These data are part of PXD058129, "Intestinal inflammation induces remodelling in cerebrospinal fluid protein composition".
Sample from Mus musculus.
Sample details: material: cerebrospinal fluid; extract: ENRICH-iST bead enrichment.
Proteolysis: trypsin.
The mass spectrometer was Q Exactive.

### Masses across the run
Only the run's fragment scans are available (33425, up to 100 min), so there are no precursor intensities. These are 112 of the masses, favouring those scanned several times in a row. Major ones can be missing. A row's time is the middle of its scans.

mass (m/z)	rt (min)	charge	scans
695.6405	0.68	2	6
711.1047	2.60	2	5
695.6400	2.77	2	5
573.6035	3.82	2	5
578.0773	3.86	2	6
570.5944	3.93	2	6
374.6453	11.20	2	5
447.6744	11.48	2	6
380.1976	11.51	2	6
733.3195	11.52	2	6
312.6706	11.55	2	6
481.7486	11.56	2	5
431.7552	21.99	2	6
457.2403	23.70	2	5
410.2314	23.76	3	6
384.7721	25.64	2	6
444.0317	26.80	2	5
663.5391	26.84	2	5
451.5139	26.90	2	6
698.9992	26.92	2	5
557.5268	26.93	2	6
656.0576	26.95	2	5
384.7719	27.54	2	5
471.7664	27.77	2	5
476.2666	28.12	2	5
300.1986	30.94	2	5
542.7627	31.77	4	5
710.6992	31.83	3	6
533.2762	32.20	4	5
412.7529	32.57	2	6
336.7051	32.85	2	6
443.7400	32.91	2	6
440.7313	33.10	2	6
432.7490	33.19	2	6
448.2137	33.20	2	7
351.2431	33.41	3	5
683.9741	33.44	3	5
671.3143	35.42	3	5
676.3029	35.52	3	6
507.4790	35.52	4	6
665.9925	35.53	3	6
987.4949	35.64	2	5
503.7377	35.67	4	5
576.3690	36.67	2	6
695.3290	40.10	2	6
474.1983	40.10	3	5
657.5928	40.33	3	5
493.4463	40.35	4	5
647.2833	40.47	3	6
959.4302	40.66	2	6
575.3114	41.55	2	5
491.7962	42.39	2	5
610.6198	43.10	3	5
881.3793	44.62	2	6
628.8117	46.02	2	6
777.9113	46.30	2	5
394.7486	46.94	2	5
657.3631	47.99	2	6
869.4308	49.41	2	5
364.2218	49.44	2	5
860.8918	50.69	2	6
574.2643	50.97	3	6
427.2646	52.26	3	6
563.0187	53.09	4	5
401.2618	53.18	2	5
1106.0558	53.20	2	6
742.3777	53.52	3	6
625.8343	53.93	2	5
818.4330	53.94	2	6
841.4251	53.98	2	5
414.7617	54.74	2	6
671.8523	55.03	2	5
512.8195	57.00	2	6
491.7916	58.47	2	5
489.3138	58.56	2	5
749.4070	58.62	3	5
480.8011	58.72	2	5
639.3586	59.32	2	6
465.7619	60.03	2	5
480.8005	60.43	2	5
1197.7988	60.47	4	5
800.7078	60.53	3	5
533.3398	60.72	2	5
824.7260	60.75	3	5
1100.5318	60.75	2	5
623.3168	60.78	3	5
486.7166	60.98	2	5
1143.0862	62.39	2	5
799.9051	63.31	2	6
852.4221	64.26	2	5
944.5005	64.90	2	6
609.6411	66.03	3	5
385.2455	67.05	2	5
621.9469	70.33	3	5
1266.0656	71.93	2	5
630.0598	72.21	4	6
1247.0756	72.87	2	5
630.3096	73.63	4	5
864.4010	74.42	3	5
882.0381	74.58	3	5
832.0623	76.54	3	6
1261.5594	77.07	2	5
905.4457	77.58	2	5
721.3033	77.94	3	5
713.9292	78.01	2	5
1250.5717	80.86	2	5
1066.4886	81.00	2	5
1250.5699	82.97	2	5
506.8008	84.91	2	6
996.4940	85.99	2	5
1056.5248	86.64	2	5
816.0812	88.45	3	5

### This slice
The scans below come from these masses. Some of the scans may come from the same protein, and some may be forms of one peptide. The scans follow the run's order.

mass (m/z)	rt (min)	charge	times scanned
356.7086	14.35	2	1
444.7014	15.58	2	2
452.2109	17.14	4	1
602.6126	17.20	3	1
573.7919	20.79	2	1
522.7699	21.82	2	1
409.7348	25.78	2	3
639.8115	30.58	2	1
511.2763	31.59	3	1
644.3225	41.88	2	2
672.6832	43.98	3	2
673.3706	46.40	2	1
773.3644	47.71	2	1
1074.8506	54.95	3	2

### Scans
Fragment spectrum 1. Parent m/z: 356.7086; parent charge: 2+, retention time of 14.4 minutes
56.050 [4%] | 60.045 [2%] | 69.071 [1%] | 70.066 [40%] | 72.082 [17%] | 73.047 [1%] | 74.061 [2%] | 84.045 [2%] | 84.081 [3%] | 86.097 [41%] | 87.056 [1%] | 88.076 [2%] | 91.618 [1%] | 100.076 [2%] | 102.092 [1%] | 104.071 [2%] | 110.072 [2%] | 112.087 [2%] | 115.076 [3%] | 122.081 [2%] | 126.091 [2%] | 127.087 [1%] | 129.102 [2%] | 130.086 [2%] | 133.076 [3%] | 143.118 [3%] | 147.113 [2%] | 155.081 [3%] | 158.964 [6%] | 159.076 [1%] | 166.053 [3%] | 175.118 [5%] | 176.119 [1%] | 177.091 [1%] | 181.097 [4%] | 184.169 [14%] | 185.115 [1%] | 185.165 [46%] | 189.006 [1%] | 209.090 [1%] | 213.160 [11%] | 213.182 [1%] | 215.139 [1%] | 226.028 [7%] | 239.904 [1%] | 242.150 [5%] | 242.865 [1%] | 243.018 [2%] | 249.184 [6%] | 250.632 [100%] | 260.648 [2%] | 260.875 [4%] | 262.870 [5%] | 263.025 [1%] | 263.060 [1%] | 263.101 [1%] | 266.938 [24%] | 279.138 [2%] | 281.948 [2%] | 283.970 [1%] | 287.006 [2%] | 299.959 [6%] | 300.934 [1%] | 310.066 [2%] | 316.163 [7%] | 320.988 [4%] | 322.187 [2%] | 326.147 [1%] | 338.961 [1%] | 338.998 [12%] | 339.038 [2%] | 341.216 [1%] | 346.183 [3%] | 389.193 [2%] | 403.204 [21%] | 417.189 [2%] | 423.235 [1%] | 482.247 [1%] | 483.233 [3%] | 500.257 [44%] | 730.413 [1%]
Matches:
* VIPGGNR	leaning
What each peak is: Imm-P at 70.066 | Imm-V at 72.082 | Imm-L/I at 86.097 | Imm-N at 87.056 | Imm-R-17 at 112.087 | internal PG-28 at 127.087 | internal PG at 155.081 | y1 at 175.118 | y1 isotope at 176.119 | a2 at 185.165 | b2 at 213.160 | y5^2 at 250.632 | internal PGGN at 326.147 | y3 at 346.183 | y4 at 403.204 | y5-17 at 483.233 | y5 at 500.257

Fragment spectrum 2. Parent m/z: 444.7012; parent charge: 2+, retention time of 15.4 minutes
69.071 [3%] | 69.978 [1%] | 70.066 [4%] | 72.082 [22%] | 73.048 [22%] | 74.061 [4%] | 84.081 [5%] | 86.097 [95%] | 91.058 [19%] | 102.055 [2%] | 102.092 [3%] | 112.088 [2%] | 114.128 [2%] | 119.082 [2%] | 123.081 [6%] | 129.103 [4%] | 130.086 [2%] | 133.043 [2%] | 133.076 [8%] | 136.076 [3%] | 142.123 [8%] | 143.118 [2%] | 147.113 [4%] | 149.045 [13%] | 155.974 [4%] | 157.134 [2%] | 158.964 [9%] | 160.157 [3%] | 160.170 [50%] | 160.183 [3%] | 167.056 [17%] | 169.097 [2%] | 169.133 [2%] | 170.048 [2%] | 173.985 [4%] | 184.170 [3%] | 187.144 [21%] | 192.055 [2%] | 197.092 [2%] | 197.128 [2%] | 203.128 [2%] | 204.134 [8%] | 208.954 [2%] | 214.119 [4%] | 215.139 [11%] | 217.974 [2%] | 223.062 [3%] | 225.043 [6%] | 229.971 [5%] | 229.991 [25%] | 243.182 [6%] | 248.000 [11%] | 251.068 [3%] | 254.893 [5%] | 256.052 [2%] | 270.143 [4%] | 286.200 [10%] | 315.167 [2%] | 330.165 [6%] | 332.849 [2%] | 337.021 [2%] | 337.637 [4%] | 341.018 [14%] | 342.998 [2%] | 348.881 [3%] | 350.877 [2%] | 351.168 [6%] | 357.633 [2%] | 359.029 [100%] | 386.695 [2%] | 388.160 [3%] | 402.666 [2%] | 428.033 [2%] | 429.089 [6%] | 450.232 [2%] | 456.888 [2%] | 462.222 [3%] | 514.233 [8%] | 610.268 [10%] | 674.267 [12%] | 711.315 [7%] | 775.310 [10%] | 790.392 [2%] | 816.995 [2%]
Matches:
* ITC(cam)YM(ox)GK	confident
What each peak is: Imm-T at 74.061 | Imm-K-17 at 84.081 | Imm-L/I at 86.097 | y1-18 at 129.103 | y1-17 at 130.086 | Imm-C(cam) at 133.043 | Imm-Y at 136.076 | y1 at 147.113 | a2 at 187.144 | b2-18 at 197.128 | y2 at 204.134 | b2 at 215.139 | y5^2 at 337.637 | y3 at 351.168 | y6^2 at 388.160 | y4-64 at 450.232 | y4 at 514.233 | y5-64 at 610.268 | y5 at 674.267 | y6-64 at 711.315 | y6 at 775.310

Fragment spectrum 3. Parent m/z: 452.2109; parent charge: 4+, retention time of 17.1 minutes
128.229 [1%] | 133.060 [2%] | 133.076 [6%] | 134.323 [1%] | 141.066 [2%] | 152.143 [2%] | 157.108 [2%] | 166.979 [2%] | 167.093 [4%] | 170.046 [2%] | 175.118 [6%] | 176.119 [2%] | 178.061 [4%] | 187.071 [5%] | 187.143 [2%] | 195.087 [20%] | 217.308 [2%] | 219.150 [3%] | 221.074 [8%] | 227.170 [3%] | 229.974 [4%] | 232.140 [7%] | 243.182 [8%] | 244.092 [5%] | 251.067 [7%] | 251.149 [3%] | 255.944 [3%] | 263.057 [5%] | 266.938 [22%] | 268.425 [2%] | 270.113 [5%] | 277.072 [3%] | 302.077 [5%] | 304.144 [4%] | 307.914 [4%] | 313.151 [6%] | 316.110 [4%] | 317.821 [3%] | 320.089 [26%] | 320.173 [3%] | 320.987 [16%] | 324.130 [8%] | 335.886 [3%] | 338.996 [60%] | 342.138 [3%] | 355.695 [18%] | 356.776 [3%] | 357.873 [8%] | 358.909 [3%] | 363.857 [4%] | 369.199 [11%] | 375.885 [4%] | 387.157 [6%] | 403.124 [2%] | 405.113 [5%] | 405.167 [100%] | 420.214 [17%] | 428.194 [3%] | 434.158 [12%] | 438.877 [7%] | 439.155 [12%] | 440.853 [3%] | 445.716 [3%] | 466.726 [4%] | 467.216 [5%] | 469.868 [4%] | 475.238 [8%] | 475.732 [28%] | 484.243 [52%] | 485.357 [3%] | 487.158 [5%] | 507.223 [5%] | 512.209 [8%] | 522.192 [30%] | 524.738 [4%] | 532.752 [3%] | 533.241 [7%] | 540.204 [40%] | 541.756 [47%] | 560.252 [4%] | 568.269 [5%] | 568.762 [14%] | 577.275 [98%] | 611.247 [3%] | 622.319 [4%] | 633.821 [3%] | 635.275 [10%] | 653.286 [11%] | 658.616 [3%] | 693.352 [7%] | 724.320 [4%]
Matches:
* GHEDTIADQEANRHGR	confident
What each peak is: y1-18 at 157.108 | a2 at 167.093 | y1 at 175.118 | internal AD at 187.071 | b2 at 195.087 | y2 at 232.140 | internal DQ at 244.092 | y5^2 at 320.173 | b3 at 324.130 | y6^2 at 355.695 | y3 at 369.199 | y7^2 at 420.214 | b4 at 439.155 | y8-18^2 at 475.238 | y8-17^2 at 475.732 | y8^2 at 484.243 | a5 at 512.209 | b5-18 at 522.192 | y9-18^2 at 532.752 | y9-17^2 at 533.241 | b5 at 540.204 | y9^2 at 541.756 | y10-18^2 at 568.269 | y10-17^2 at 568.762 | y10^2 at 577.275 | y5-17 at 622.319 | y11^2 at 633.821 | b6-18 at 635.275 | b6 at 653.286 | y6-17 at 693.352 | b7 at 724.320

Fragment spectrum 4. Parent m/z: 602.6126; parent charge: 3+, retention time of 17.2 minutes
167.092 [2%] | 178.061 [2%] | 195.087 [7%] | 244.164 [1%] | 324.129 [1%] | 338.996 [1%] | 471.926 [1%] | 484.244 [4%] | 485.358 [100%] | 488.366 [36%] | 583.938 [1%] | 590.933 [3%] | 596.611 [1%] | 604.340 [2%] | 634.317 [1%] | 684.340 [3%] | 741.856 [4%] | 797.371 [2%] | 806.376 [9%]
The same neutral mass as scan 3, in a different charge state and at about the same time. Recurring here: that scan's b2, b3 and y8^2.
Matches:
* GHEDTIADQEANRHGR	fairly confident
What each peak is: a2 at 167.092 | b2 at 195.087 | b3 at 324.129 | y8^2 at 484.244 | p-18^3 at 596.611 | y12^2 at 684.340 | y13^2 at 741.856 | y14-18^2 at 797.371 | y14^2 at 806.376

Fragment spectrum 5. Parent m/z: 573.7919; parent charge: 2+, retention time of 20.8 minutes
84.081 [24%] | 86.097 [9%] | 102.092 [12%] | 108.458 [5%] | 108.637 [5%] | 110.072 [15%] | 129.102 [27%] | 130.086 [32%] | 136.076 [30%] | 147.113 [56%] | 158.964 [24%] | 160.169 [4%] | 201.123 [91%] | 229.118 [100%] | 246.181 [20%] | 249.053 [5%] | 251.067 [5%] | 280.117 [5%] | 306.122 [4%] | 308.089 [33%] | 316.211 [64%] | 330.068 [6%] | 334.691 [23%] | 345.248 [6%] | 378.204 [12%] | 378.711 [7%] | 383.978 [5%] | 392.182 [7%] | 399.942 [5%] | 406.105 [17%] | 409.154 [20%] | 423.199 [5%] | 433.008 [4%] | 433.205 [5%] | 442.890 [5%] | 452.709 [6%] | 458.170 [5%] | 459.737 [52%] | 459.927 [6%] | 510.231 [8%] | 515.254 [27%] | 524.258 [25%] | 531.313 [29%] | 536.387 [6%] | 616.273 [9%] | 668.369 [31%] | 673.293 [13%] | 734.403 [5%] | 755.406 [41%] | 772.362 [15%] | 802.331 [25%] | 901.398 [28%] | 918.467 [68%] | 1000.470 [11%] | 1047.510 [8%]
Matches:
* VEYSHGEVVK	confident
What each peak is: Imm-K-17 at 84.081 | Imm-H at 110.072 | y1-18 at 129.102 | y1-17 at 130.086 | Imm-Y at 136.076 | y1 at 147.113 | a2 at 201.123 | b2 at 229.118 | y2 at 246.181 | y6^2 at 334.691 | y3 at 345.248 | y7^2 at 378.204 | b3 at 392.182 | internal HGEV at 423.199 | y8^2 at 459.737 | y9-18^2 at 515.254 | y9^2 at 524.258 | y5 at 531.313 | b5 at 616.273 | y6 at 668.369 | b6 at 673.293 | y7 at 755.406 | b7 at 802.331 | b8 at 901.398 | y8 at 918.467 | b9 at 1000.470 | y9 at 1047.510

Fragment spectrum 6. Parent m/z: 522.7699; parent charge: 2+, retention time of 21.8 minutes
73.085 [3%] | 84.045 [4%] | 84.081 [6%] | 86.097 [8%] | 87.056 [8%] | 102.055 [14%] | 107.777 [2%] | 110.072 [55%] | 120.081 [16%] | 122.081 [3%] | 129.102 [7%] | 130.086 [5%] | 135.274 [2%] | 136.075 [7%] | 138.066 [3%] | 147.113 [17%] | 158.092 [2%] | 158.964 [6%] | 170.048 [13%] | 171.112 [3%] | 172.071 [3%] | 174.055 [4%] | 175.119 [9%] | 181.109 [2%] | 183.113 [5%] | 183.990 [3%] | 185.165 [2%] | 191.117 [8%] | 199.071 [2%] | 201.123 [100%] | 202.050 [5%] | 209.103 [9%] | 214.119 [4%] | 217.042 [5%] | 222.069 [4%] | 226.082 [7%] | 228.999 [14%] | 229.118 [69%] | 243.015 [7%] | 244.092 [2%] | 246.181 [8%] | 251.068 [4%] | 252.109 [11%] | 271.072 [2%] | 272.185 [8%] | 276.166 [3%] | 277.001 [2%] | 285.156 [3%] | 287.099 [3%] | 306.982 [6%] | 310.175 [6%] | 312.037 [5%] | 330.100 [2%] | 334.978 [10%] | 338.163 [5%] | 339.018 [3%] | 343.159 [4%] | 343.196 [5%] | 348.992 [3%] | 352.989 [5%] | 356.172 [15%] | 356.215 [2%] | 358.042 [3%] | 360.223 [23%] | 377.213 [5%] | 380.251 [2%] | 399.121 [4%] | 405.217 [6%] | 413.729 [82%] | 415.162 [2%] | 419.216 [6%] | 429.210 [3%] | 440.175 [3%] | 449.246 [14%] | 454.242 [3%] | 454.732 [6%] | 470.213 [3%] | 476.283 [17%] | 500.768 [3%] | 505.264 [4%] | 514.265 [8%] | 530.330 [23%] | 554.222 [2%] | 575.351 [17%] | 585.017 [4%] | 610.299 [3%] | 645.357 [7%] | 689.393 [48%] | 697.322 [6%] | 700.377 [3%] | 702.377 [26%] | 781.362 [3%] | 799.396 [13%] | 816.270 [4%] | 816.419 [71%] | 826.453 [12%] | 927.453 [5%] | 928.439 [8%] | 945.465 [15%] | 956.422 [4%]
Matches:
* VENGDGINVK	fairly confident
* VENGDGLNVK	doubtful
What each peak is, taking the likeliest candidate: Imm-E-18 at 84.045 | Imm-K-17 at 84.081 | Imm-L/I at 86.097 | Imm-N at 87.056 | Imm-E at 102.055 | y1-18 at 129.102 | y1-17 at 130.086 | y1 at 147.113 | internal GI at 171.112 | internal NG at 172.071 | a2 at 201.123 | internal NV at 214.119 | internal EN-18 at 226.082 | b2 at 229.118 | internal EN at 244.092 | y2 at 246.181 | internal GIN at 285.156 | internal NGD at 287.099 | b3 at 343.159 | y3-17 at 343.196 | y3 at 360.223 | y5 at 530.330 | b6-18 at 554.222 | y6 at 645.357 | y7 at 702.377 | y8-17 at 799.396 | y8 at 816.419 | y9-18 at 927.453 | y9-17 at 928.439 | y9 at 945.465

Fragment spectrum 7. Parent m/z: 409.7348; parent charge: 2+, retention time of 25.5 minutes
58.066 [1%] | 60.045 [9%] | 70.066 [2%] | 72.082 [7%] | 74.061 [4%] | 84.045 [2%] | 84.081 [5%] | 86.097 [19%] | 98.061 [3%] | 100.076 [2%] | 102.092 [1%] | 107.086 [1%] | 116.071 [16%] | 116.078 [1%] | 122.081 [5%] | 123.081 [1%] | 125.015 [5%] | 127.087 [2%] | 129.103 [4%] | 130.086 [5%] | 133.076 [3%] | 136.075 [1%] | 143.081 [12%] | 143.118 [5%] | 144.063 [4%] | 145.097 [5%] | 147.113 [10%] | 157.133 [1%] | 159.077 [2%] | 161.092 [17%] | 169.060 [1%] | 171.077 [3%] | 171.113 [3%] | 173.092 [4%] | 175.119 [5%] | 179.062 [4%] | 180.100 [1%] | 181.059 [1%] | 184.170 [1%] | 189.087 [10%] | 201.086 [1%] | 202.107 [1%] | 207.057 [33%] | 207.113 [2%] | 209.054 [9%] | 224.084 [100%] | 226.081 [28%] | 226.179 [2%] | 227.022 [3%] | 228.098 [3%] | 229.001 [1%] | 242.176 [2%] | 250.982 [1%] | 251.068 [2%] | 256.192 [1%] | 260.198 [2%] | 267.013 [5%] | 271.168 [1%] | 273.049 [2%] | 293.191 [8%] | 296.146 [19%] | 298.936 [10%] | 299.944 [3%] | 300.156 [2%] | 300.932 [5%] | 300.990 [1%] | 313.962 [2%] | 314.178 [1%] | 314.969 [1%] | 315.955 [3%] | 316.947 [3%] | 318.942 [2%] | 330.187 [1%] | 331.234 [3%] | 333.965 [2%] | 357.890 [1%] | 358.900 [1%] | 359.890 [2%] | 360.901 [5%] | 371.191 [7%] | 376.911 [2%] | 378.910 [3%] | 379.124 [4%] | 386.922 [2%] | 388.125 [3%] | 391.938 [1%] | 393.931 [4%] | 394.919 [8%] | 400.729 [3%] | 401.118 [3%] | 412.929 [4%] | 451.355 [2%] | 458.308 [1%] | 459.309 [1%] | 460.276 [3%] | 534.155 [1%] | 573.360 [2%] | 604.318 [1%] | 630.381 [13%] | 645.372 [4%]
Matches:
* STGIEAIK	fairly confident
What each peak is: a1 at 60.045 | Imm-T at 74.061 | Imm-E-18 at 84.045 | Imm-K-17 at 84.081 | Imm-L/I at 86.097 | y1-18 at 129.103 | y1-17 at 130.086 | y1 at 147.113 | a2 at 161.092 | b2-18 at 171.077 | b2 at 189.087 | b3-18 at 228.098 | y2 at 260.198 | y3 at 331.234 | p-18^2 at 400.729 | y4 at 460.276 | y5 at 573.360 | y6 at 630.381

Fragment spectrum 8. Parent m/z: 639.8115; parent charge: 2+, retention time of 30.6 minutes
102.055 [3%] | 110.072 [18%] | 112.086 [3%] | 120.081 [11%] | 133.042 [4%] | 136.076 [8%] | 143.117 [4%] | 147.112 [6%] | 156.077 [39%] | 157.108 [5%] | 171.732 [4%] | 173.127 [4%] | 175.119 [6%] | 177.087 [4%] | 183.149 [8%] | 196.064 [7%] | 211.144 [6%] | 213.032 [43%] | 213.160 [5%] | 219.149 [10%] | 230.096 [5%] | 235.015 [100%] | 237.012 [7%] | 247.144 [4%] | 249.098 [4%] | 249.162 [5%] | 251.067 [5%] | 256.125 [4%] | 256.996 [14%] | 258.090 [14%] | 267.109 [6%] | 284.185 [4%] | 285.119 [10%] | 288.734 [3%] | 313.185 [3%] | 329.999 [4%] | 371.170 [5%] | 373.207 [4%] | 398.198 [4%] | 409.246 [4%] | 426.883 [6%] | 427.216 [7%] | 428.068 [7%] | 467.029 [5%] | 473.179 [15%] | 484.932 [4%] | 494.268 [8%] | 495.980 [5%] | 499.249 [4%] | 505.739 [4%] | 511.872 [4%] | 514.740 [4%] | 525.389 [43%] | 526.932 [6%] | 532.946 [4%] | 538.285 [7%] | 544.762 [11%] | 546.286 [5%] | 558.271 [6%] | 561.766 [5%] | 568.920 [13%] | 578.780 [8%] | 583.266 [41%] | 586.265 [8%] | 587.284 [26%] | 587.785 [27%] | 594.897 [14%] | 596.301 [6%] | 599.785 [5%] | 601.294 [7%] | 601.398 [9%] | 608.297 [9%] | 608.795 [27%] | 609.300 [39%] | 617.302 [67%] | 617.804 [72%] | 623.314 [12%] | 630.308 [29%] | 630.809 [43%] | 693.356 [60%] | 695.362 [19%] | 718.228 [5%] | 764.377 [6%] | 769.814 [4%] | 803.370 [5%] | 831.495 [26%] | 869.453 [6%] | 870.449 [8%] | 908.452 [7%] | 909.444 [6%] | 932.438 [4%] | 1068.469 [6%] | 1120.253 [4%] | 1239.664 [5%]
Matches:
* IPC(cam)SQPPTIEH	confident
What each peak is: Imm-E at 102.055 | Imm-H at 110.072 | Imm-C(cam) at 133.042 | y1 at 156.077 | a2 at 183.149 | b2 at 211.144 | y2-18 at 267.109 | y2 at 285.119 | b3 at 371.170 | y3 at 398.198 | internal PPTI at 409.246 | internal PC(cam)SQ at 473.179 | y4 at 499.249 | internal PPTIE at 538.285 | a5 at 558.271 | y10^2 at 583.266 | b5 at 586.265 | y5 at 596.301 | p-18^2 at 630.809 | y6 at 693.356 | y8 at 908.452 | y9 at 1068.469

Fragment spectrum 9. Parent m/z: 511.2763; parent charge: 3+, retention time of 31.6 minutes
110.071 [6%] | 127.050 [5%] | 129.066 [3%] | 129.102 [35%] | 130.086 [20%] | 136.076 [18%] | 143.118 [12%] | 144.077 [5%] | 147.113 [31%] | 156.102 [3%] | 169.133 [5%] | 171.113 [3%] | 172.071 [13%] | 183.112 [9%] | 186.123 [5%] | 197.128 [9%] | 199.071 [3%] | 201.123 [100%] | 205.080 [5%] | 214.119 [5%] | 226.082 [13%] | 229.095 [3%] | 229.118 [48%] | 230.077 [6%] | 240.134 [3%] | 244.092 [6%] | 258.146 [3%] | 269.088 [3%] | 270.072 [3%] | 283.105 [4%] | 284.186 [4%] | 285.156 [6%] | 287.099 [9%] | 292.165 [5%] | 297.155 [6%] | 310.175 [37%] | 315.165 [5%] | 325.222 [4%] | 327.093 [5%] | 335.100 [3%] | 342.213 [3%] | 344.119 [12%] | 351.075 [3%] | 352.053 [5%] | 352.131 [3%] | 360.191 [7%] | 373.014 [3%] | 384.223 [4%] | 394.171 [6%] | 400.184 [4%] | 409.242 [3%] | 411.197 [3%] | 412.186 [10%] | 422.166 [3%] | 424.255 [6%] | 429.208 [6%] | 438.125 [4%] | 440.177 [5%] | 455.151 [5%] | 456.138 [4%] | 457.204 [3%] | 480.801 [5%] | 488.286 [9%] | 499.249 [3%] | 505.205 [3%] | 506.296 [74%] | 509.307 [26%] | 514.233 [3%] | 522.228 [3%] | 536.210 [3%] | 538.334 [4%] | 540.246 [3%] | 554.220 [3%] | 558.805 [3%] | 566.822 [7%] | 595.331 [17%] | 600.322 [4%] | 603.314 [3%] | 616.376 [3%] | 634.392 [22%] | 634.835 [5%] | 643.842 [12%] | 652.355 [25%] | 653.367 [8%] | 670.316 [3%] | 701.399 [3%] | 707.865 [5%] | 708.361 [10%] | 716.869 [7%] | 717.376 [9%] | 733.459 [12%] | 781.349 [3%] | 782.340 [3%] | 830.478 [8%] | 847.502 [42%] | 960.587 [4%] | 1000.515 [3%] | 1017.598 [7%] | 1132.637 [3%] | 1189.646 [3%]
Relative to scan 6, the neutral mass is about 487.28 Da heavier. Recurring here: scan 6's b2 and y1. Moved by the same mass: that scan's y2 to 733.459 (y6 here), y3 to 847.502 (y7 here), y5 to 1017.598 (y9 here), y6 to 1132.637 (y10 here), y7 to 1189.646 (y11 here).
Matches:
* VENGDGINVKPVYK	fairly confident
* VENGDGLNVKPVYK	doubtful
What each peak is, taking the likeliest candidate: y1-18 at 129.102 | y1-17 at 130.086 | Imm-Y at 136.076 | internal GI-28 at 143.118 | internal NG-28 at 144.077 | y1 at 147.113 | internal PV-28 at 169.133 | internal GI at 171.113 | internal NG at 172.071 | internal NV-28 at 186.123 | internal PV at 197.128 | a2 at 201.123 | internal NV at 214.119 | internal EN-18 at 226.082 | b2 at 229.118 | internal GDG at 230.077 | internal EN at 244.092 | internal GIN at 285.156 | internal NGD at 287.099 | y2-18 at 292.165 | y2 at 310.175 | a3 at 315.165 | internal VKP at 325.222 | internal NVK at 342.213 | internal NGDG at 344.119 | internal PVY at 360.191 | internal GINV at 384.223 | b4 at 400.184 | y3 at 409.242 | y7^2 at 424.255 | y8^2 at 480.801 | y4-18 at 488.286 | y4 at 506.296 | y9^2 at 509.307 | b6-18 at 554.220 | y10^2 at 566.822 | y11^2 at 595.331 | b12-17^2 at 603.314 | y5 at 634.392 | y12-17^2 at 643.842 | y12^2 at 652.355 | y13-18^2 at 707.865 | y13-17^2 at 708.361 | y13^2 at 716.869 | y13^2 isotope at 717.376 | y6 at 733.459 | b8-18 at 781.349 | y7-17 at 830.478 | y7 at 847.502 | y8 at 960.587 | y9 at 1017.598 | y10 at 1132.637 | y11 at 1189.646

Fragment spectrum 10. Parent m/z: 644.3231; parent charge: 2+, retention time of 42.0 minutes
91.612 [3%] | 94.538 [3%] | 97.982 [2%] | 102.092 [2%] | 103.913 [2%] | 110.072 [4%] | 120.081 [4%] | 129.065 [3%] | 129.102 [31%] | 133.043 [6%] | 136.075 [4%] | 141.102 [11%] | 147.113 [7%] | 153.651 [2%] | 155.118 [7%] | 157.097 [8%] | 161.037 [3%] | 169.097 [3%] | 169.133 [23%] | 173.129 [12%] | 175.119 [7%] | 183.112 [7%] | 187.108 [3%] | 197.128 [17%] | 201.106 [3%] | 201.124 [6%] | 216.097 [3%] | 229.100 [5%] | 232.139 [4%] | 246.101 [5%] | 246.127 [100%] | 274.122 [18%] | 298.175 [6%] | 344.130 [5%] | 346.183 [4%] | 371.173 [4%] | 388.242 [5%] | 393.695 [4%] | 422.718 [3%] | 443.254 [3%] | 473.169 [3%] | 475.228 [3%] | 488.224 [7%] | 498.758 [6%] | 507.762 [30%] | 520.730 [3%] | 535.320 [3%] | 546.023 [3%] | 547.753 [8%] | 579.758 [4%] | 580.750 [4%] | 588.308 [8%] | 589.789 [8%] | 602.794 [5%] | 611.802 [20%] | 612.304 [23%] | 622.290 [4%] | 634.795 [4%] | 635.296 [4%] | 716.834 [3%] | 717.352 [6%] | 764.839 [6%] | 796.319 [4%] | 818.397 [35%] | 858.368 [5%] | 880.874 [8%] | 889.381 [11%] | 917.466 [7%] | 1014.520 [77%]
Matches:
* C(cam)LPVTELENGR	confident
What each peak is: a1 at 133.043 | internal PV-28 at 169.133 | internal VT-28 at 173.129 | y1 at 175.119 | internal VT-18 at 183.112 | internal PV at 197.128 | internal VT at 201.124 | y2 at 232.139 | a2 at 246.127 | b2 at 274.122 | internal PVT at 298.175 | y3 at 346.183 | b3 at 371.173 | y4 at 475.228 | y9-18^2 at 498.758 | y9^2 at 507.762 | y5 at 588.308 | y6 at 717.352 | y7 at 818.397 | y8 at 917.466 | y9 at 1014.520

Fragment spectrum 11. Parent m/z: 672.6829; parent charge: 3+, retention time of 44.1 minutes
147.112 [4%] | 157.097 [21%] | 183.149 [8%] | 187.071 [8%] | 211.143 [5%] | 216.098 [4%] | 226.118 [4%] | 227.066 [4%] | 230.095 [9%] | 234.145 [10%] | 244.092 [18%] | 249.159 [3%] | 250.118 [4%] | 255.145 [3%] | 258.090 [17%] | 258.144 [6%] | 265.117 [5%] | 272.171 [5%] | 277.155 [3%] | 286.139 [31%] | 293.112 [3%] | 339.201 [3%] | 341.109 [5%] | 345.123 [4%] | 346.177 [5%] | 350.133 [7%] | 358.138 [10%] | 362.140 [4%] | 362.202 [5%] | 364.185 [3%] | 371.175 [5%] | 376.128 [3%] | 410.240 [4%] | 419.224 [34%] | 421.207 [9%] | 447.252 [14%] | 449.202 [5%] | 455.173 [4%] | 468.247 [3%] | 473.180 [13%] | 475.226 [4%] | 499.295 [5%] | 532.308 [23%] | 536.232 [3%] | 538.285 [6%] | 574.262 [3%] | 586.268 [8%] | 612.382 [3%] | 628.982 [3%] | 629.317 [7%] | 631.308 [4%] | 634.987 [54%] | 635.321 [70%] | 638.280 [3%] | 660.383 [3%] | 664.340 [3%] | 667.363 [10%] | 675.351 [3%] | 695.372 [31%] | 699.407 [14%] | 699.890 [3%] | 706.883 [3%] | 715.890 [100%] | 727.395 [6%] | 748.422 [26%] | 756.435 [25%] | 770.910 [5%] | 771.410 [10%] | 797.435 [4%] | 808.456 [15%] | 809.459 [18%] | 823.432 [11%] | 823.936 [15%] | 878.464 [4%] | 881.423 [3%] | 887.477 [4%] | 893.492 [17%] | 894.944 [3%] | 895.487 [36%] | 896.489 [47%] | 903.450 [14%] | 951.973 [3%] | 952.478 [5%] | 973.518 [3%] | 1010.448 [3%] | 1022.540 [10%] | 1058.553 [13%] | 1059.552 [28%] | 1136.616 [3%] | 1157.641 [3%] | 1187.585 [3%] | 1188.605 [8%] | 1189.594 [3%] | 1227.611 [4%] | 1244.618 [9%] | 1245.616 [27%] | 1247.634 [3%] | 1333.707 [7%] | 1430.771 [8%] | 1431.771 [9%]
Against scan 8, this peptide measures about 737.42 Da heavier. Shared peaks include scan 8's b2, b3 and b5. Shifted by that mass, divided by the ion's charge: that scan's y1 to 893.492 (y8 here), y2 to 1022.540 (y9 here), y5 to 1333.707 (y12 here), y6 to 1430.771 (y13 here), y10^2 to 951.973 (y17^2 here).
Matches:
* IPC(cam)SQPPTIEHGSINLPR	confident
What each peak is: a2 at 183.149 | b2 at 211.143 | y2-17 at 255.145 | internal GSI at 258.144 | y2 at 272.171 | internal PC(cam)S at 345.123 | b3 at 371.175 | internal C(cam)SQ at 376.128 | y8^2 at 447.252 | internal PC(cam)SQ at 473.180 | y4 at 499.295 | internal PPTIE at 538.285 | b5 at 586.268 | y5 at 612.382 | y17^3 at 634.987 | y17^3 isotope at 635.321 | y12^2 at 667.363 | y6 at 699.407 | y13-18^2 at 706.883 | y13^2 at 715.890 | y7 at 756.435 | y14-18^2 at 770.910 | y14-17^2 at 771.410 | y15^2 at 823.432 | y15^2 isotope at 823.936 | b8 at 881.423 | y8 at 893.492 | y16-17^2 at 894.944 | y16^2 at 903.450 | y17^2 at 951.973 | y17^2 isotope at 952.478 | y9 at 1022.540 | y12 at 1333.707 | y13 at 1430.771 | y13 isotope at 1431.771

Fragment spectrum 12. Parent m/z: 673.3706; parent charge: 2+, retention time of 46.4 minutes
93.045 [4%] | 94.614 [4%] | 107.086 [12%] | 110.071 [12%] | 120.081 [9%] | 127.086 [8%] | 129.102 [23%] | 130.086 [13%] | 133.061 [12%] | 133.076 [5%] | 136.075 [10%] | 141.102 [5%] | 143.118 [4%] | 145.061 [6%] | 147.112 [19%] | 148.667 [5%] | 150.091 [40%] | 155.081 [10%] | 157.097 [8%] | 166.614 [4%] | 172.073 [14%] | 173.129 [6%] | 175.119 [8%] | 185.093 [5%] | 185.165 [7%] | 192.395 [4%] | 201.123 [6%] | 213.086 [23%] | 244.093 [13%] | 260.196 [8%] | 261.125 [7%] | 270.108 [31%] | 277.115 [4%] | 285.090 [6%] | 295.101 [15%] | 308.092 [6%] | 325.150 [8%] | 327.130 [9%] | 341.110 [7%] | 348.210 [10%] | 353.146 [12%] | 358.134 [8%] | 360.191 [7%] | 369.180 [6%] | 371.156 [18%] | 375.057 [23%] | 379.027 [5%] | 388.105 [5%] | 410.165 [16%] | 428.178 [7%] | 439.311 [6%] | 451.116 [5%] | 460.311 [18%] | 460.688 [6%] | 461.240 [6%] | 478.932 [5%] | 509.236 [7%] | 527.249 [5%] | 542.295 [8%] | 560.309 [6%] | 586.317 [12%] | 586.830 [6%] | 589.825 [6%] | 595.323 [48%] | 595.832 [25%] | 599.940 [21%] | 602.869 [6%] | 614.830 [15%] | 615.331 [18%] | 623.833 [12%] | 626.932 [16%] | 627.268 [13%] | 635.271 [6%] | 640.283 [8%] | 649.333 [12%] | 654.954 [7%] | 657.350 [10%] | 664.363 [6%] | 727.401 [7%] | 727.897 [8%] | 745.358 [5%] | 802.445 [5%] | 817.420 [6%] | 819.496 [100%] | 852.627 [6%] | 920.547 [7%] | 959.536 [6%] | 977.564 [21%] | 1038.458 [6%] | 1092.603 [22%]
Matches:
* VGPDGTPYVTVLK	confident
What each peak is: a2 at 129.102 | y1-17 at 130.086 | Imm-Y at 136.075 | y1 at 147.112 | b2 at 157.097 | y2 at 260.196 | internal GPD at 270.108 | internal GPDG at 327.130 | internal PYV at 360.191 | b4 at 369.180 | internal PDGT at 371.156 | y4 at 460.311 | internal TPYV at 461.240 | b6-18 at 509.236 | b6 at 527.249 | internal PYVTV at 560.309 | y11-18^2 at 586.317 | y11^2 at 595.323 | y12-18^2 at 614.830 | y12-17^2 at 615.331 | y12^2 at 623.833 | p-18^2 at 664.363 | y7 at 819.496 | y8 at 920.547 | y9 at 977.564 | y10 at 1092.603

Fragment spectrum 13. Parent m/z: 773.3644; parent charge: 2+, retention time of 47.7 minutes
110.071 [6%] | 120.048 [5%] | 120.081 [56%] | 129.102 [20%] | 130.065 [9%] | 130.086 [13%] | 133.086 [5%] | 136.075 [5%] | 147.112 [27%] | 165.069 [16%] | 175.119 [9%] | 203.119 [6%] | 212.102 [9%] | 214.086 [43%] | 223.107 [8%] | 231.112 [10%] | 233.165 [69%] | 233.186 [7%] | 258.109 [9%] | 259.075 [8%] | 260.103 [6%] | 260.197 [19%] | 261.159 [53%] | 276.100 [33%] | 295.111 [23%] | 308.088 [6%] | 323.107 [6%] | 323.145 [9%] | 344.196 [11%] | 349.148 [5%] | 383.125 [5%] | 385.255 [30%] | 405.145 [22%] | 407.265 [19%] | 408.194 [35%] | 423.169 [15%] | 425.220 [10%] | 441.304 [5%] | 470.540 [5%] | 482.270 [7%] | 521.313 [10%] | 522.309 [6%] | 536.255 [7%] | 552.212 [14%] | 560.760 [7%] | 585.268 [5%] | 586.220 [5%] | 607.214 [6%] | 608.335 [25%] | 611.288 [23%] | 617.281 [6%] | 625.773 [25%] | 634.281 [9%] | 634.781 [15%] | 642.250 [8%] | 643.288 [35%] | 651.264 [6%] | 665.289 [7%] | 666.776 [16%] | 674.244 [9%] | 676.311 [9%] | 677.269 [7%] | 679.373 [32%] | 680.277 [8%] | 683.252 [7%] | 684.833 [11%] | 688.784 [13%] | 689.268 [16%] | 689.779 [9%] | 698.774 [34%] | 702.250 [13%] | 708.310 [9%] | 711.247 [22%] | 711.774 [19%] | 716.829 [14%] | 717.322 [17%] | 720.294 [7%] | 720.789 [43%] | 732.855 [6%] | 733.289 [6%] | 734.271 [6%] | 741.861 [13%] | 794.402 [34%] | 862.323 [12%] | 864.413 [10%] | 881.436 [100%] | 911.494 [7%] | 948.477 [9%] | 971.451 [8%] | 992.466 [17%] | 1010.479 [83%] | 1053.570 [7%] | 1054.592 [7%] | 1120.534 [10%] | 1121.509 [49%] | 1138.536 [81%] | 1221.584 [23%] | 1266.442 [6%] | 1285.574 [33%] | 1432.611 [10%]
Matches:
* IFM(ox)QESDASNFLK	confident
What each peak is: Imm-F at 120.081 | y1-18 at 129.102 | y1-17 at 130.086 | y1 at 147.112 | a2 at 233.165 | internal QE at 258.109 | y2 at 260.197 | b2 at 261.159 | internal M(ox)Q at 276.100 | internal FM(ox) at 295.111 | b3-64 at 344.196 | internal SNF at 349.148 | internal M(ox)QE at 405.145 | y3 at 407.265 | b3 at 408.194 | internal FM(ox)Q at 423.169 | y4 at 521.313 | b4 at 536.255 | internal FM(ox)QE at 552.212 | y10-18^2 at 560.760 | y5 at 608.335 | y11-64^2 at 611.288 | y11-18^2 at 634.281 | y11-17^2 at 634.781 | y11^2 at 643.288 | b5 at 665.289 | y6 at 679.373 | y12-17^2 at 708.310 | y12^2 at 716.829 | y7 at 794.402 | y8-17 at 864.413 | y8 at 881.436 | y9-18 at 992.466 | y9 at 1010.479 | y10-18 at 1120.534 | y10-17 at 1121.509 | y10 at 1138.536 | y11 at 1285.574

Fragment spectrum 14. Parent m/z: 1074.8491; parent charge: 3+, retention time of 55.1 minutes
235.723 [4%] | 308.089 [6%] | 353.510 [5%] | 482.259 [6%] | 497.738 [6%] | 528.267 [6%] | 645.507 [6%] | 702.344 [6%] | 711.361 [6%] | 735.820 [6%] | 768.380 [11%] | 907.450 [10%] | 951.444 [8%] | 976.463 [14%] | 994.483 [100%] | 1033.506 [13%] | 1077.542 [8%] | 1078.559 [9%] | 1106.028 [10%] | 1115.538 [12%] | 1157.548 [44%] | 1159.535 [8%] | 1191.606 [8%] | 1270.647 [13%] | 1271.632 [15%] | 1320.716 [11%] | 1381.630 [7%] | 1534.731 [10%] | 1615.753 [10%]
Matches:
* GPPPRENSEILSGSWSEQLYPEGTQATYK with an M+1 precursor	tentative
* GPPPREN(deam)SEILSGSWSEQLYPEGTQATYK	doubtful
* GPPPRENSEILSGSWSEQ(deam)LYPEGTQATYK	doubtful
What each peak is, taking the likeliest candidate: y4 at 482.259 | y9^2 at 497.738 | b14-18^2 at 702.344 | y6 at 711.361 | y7 at 768.380 | b18^2 at 976.463 | y9 at 994.483 | b10 at 1077.542 | b20-17^2 at 1106.028 | y10 at 1157.548 | y11 at 1270.647

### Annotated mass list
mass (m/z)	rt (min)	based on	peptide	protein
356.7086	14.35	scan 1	VIPGGNR (uncertain)	Azgp1, if the peptide is right
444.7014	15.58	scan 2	ITC(cam)YM(ox)GK	Cfh
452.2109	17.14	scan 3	GHEDTIADQEANRHGR	Saa1
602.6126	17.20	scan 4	GHEDTIADQEANRHGR	Saa1
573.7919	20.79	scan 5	VEYSHGEVVK	Cfh
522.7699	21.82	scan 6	VENGDGINVK	Cfh
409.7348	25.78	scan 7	STGIEAIK	Cfh
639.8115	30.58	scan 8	IPC(cam)SQPPTIEH	Cfh
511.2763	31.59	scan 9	VENGDGINVKPVYK	Cfh
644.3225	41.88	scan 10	C(cam)LPVTELENGR	Cfh
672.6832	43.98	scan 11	IPC(cam)SQPPTIEHGSINLPR	Cfh
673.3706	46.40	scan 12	VGPDGTPYVTVLK	Fgfr3
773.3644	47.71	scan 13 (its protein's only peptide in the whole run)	IFM(ox)QESDASNFLK	Ucma (rests on one peptide)
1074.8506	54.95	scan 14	GPPPRENSEILSGSWSEQLYPEGTQATYK with an M+1 precursor (modification uncertain)	Cfh

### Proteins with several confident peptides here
- Scans 2, 5, 6, 7, 8, 9, 10, 11 and 14: 9 peptides of Complement factor H (Cfh, P06909). These scans cover residues 23-51, 146-156, 215-228, 646-655, 757-764, 865-882 and 918-924 of its 1234 residues.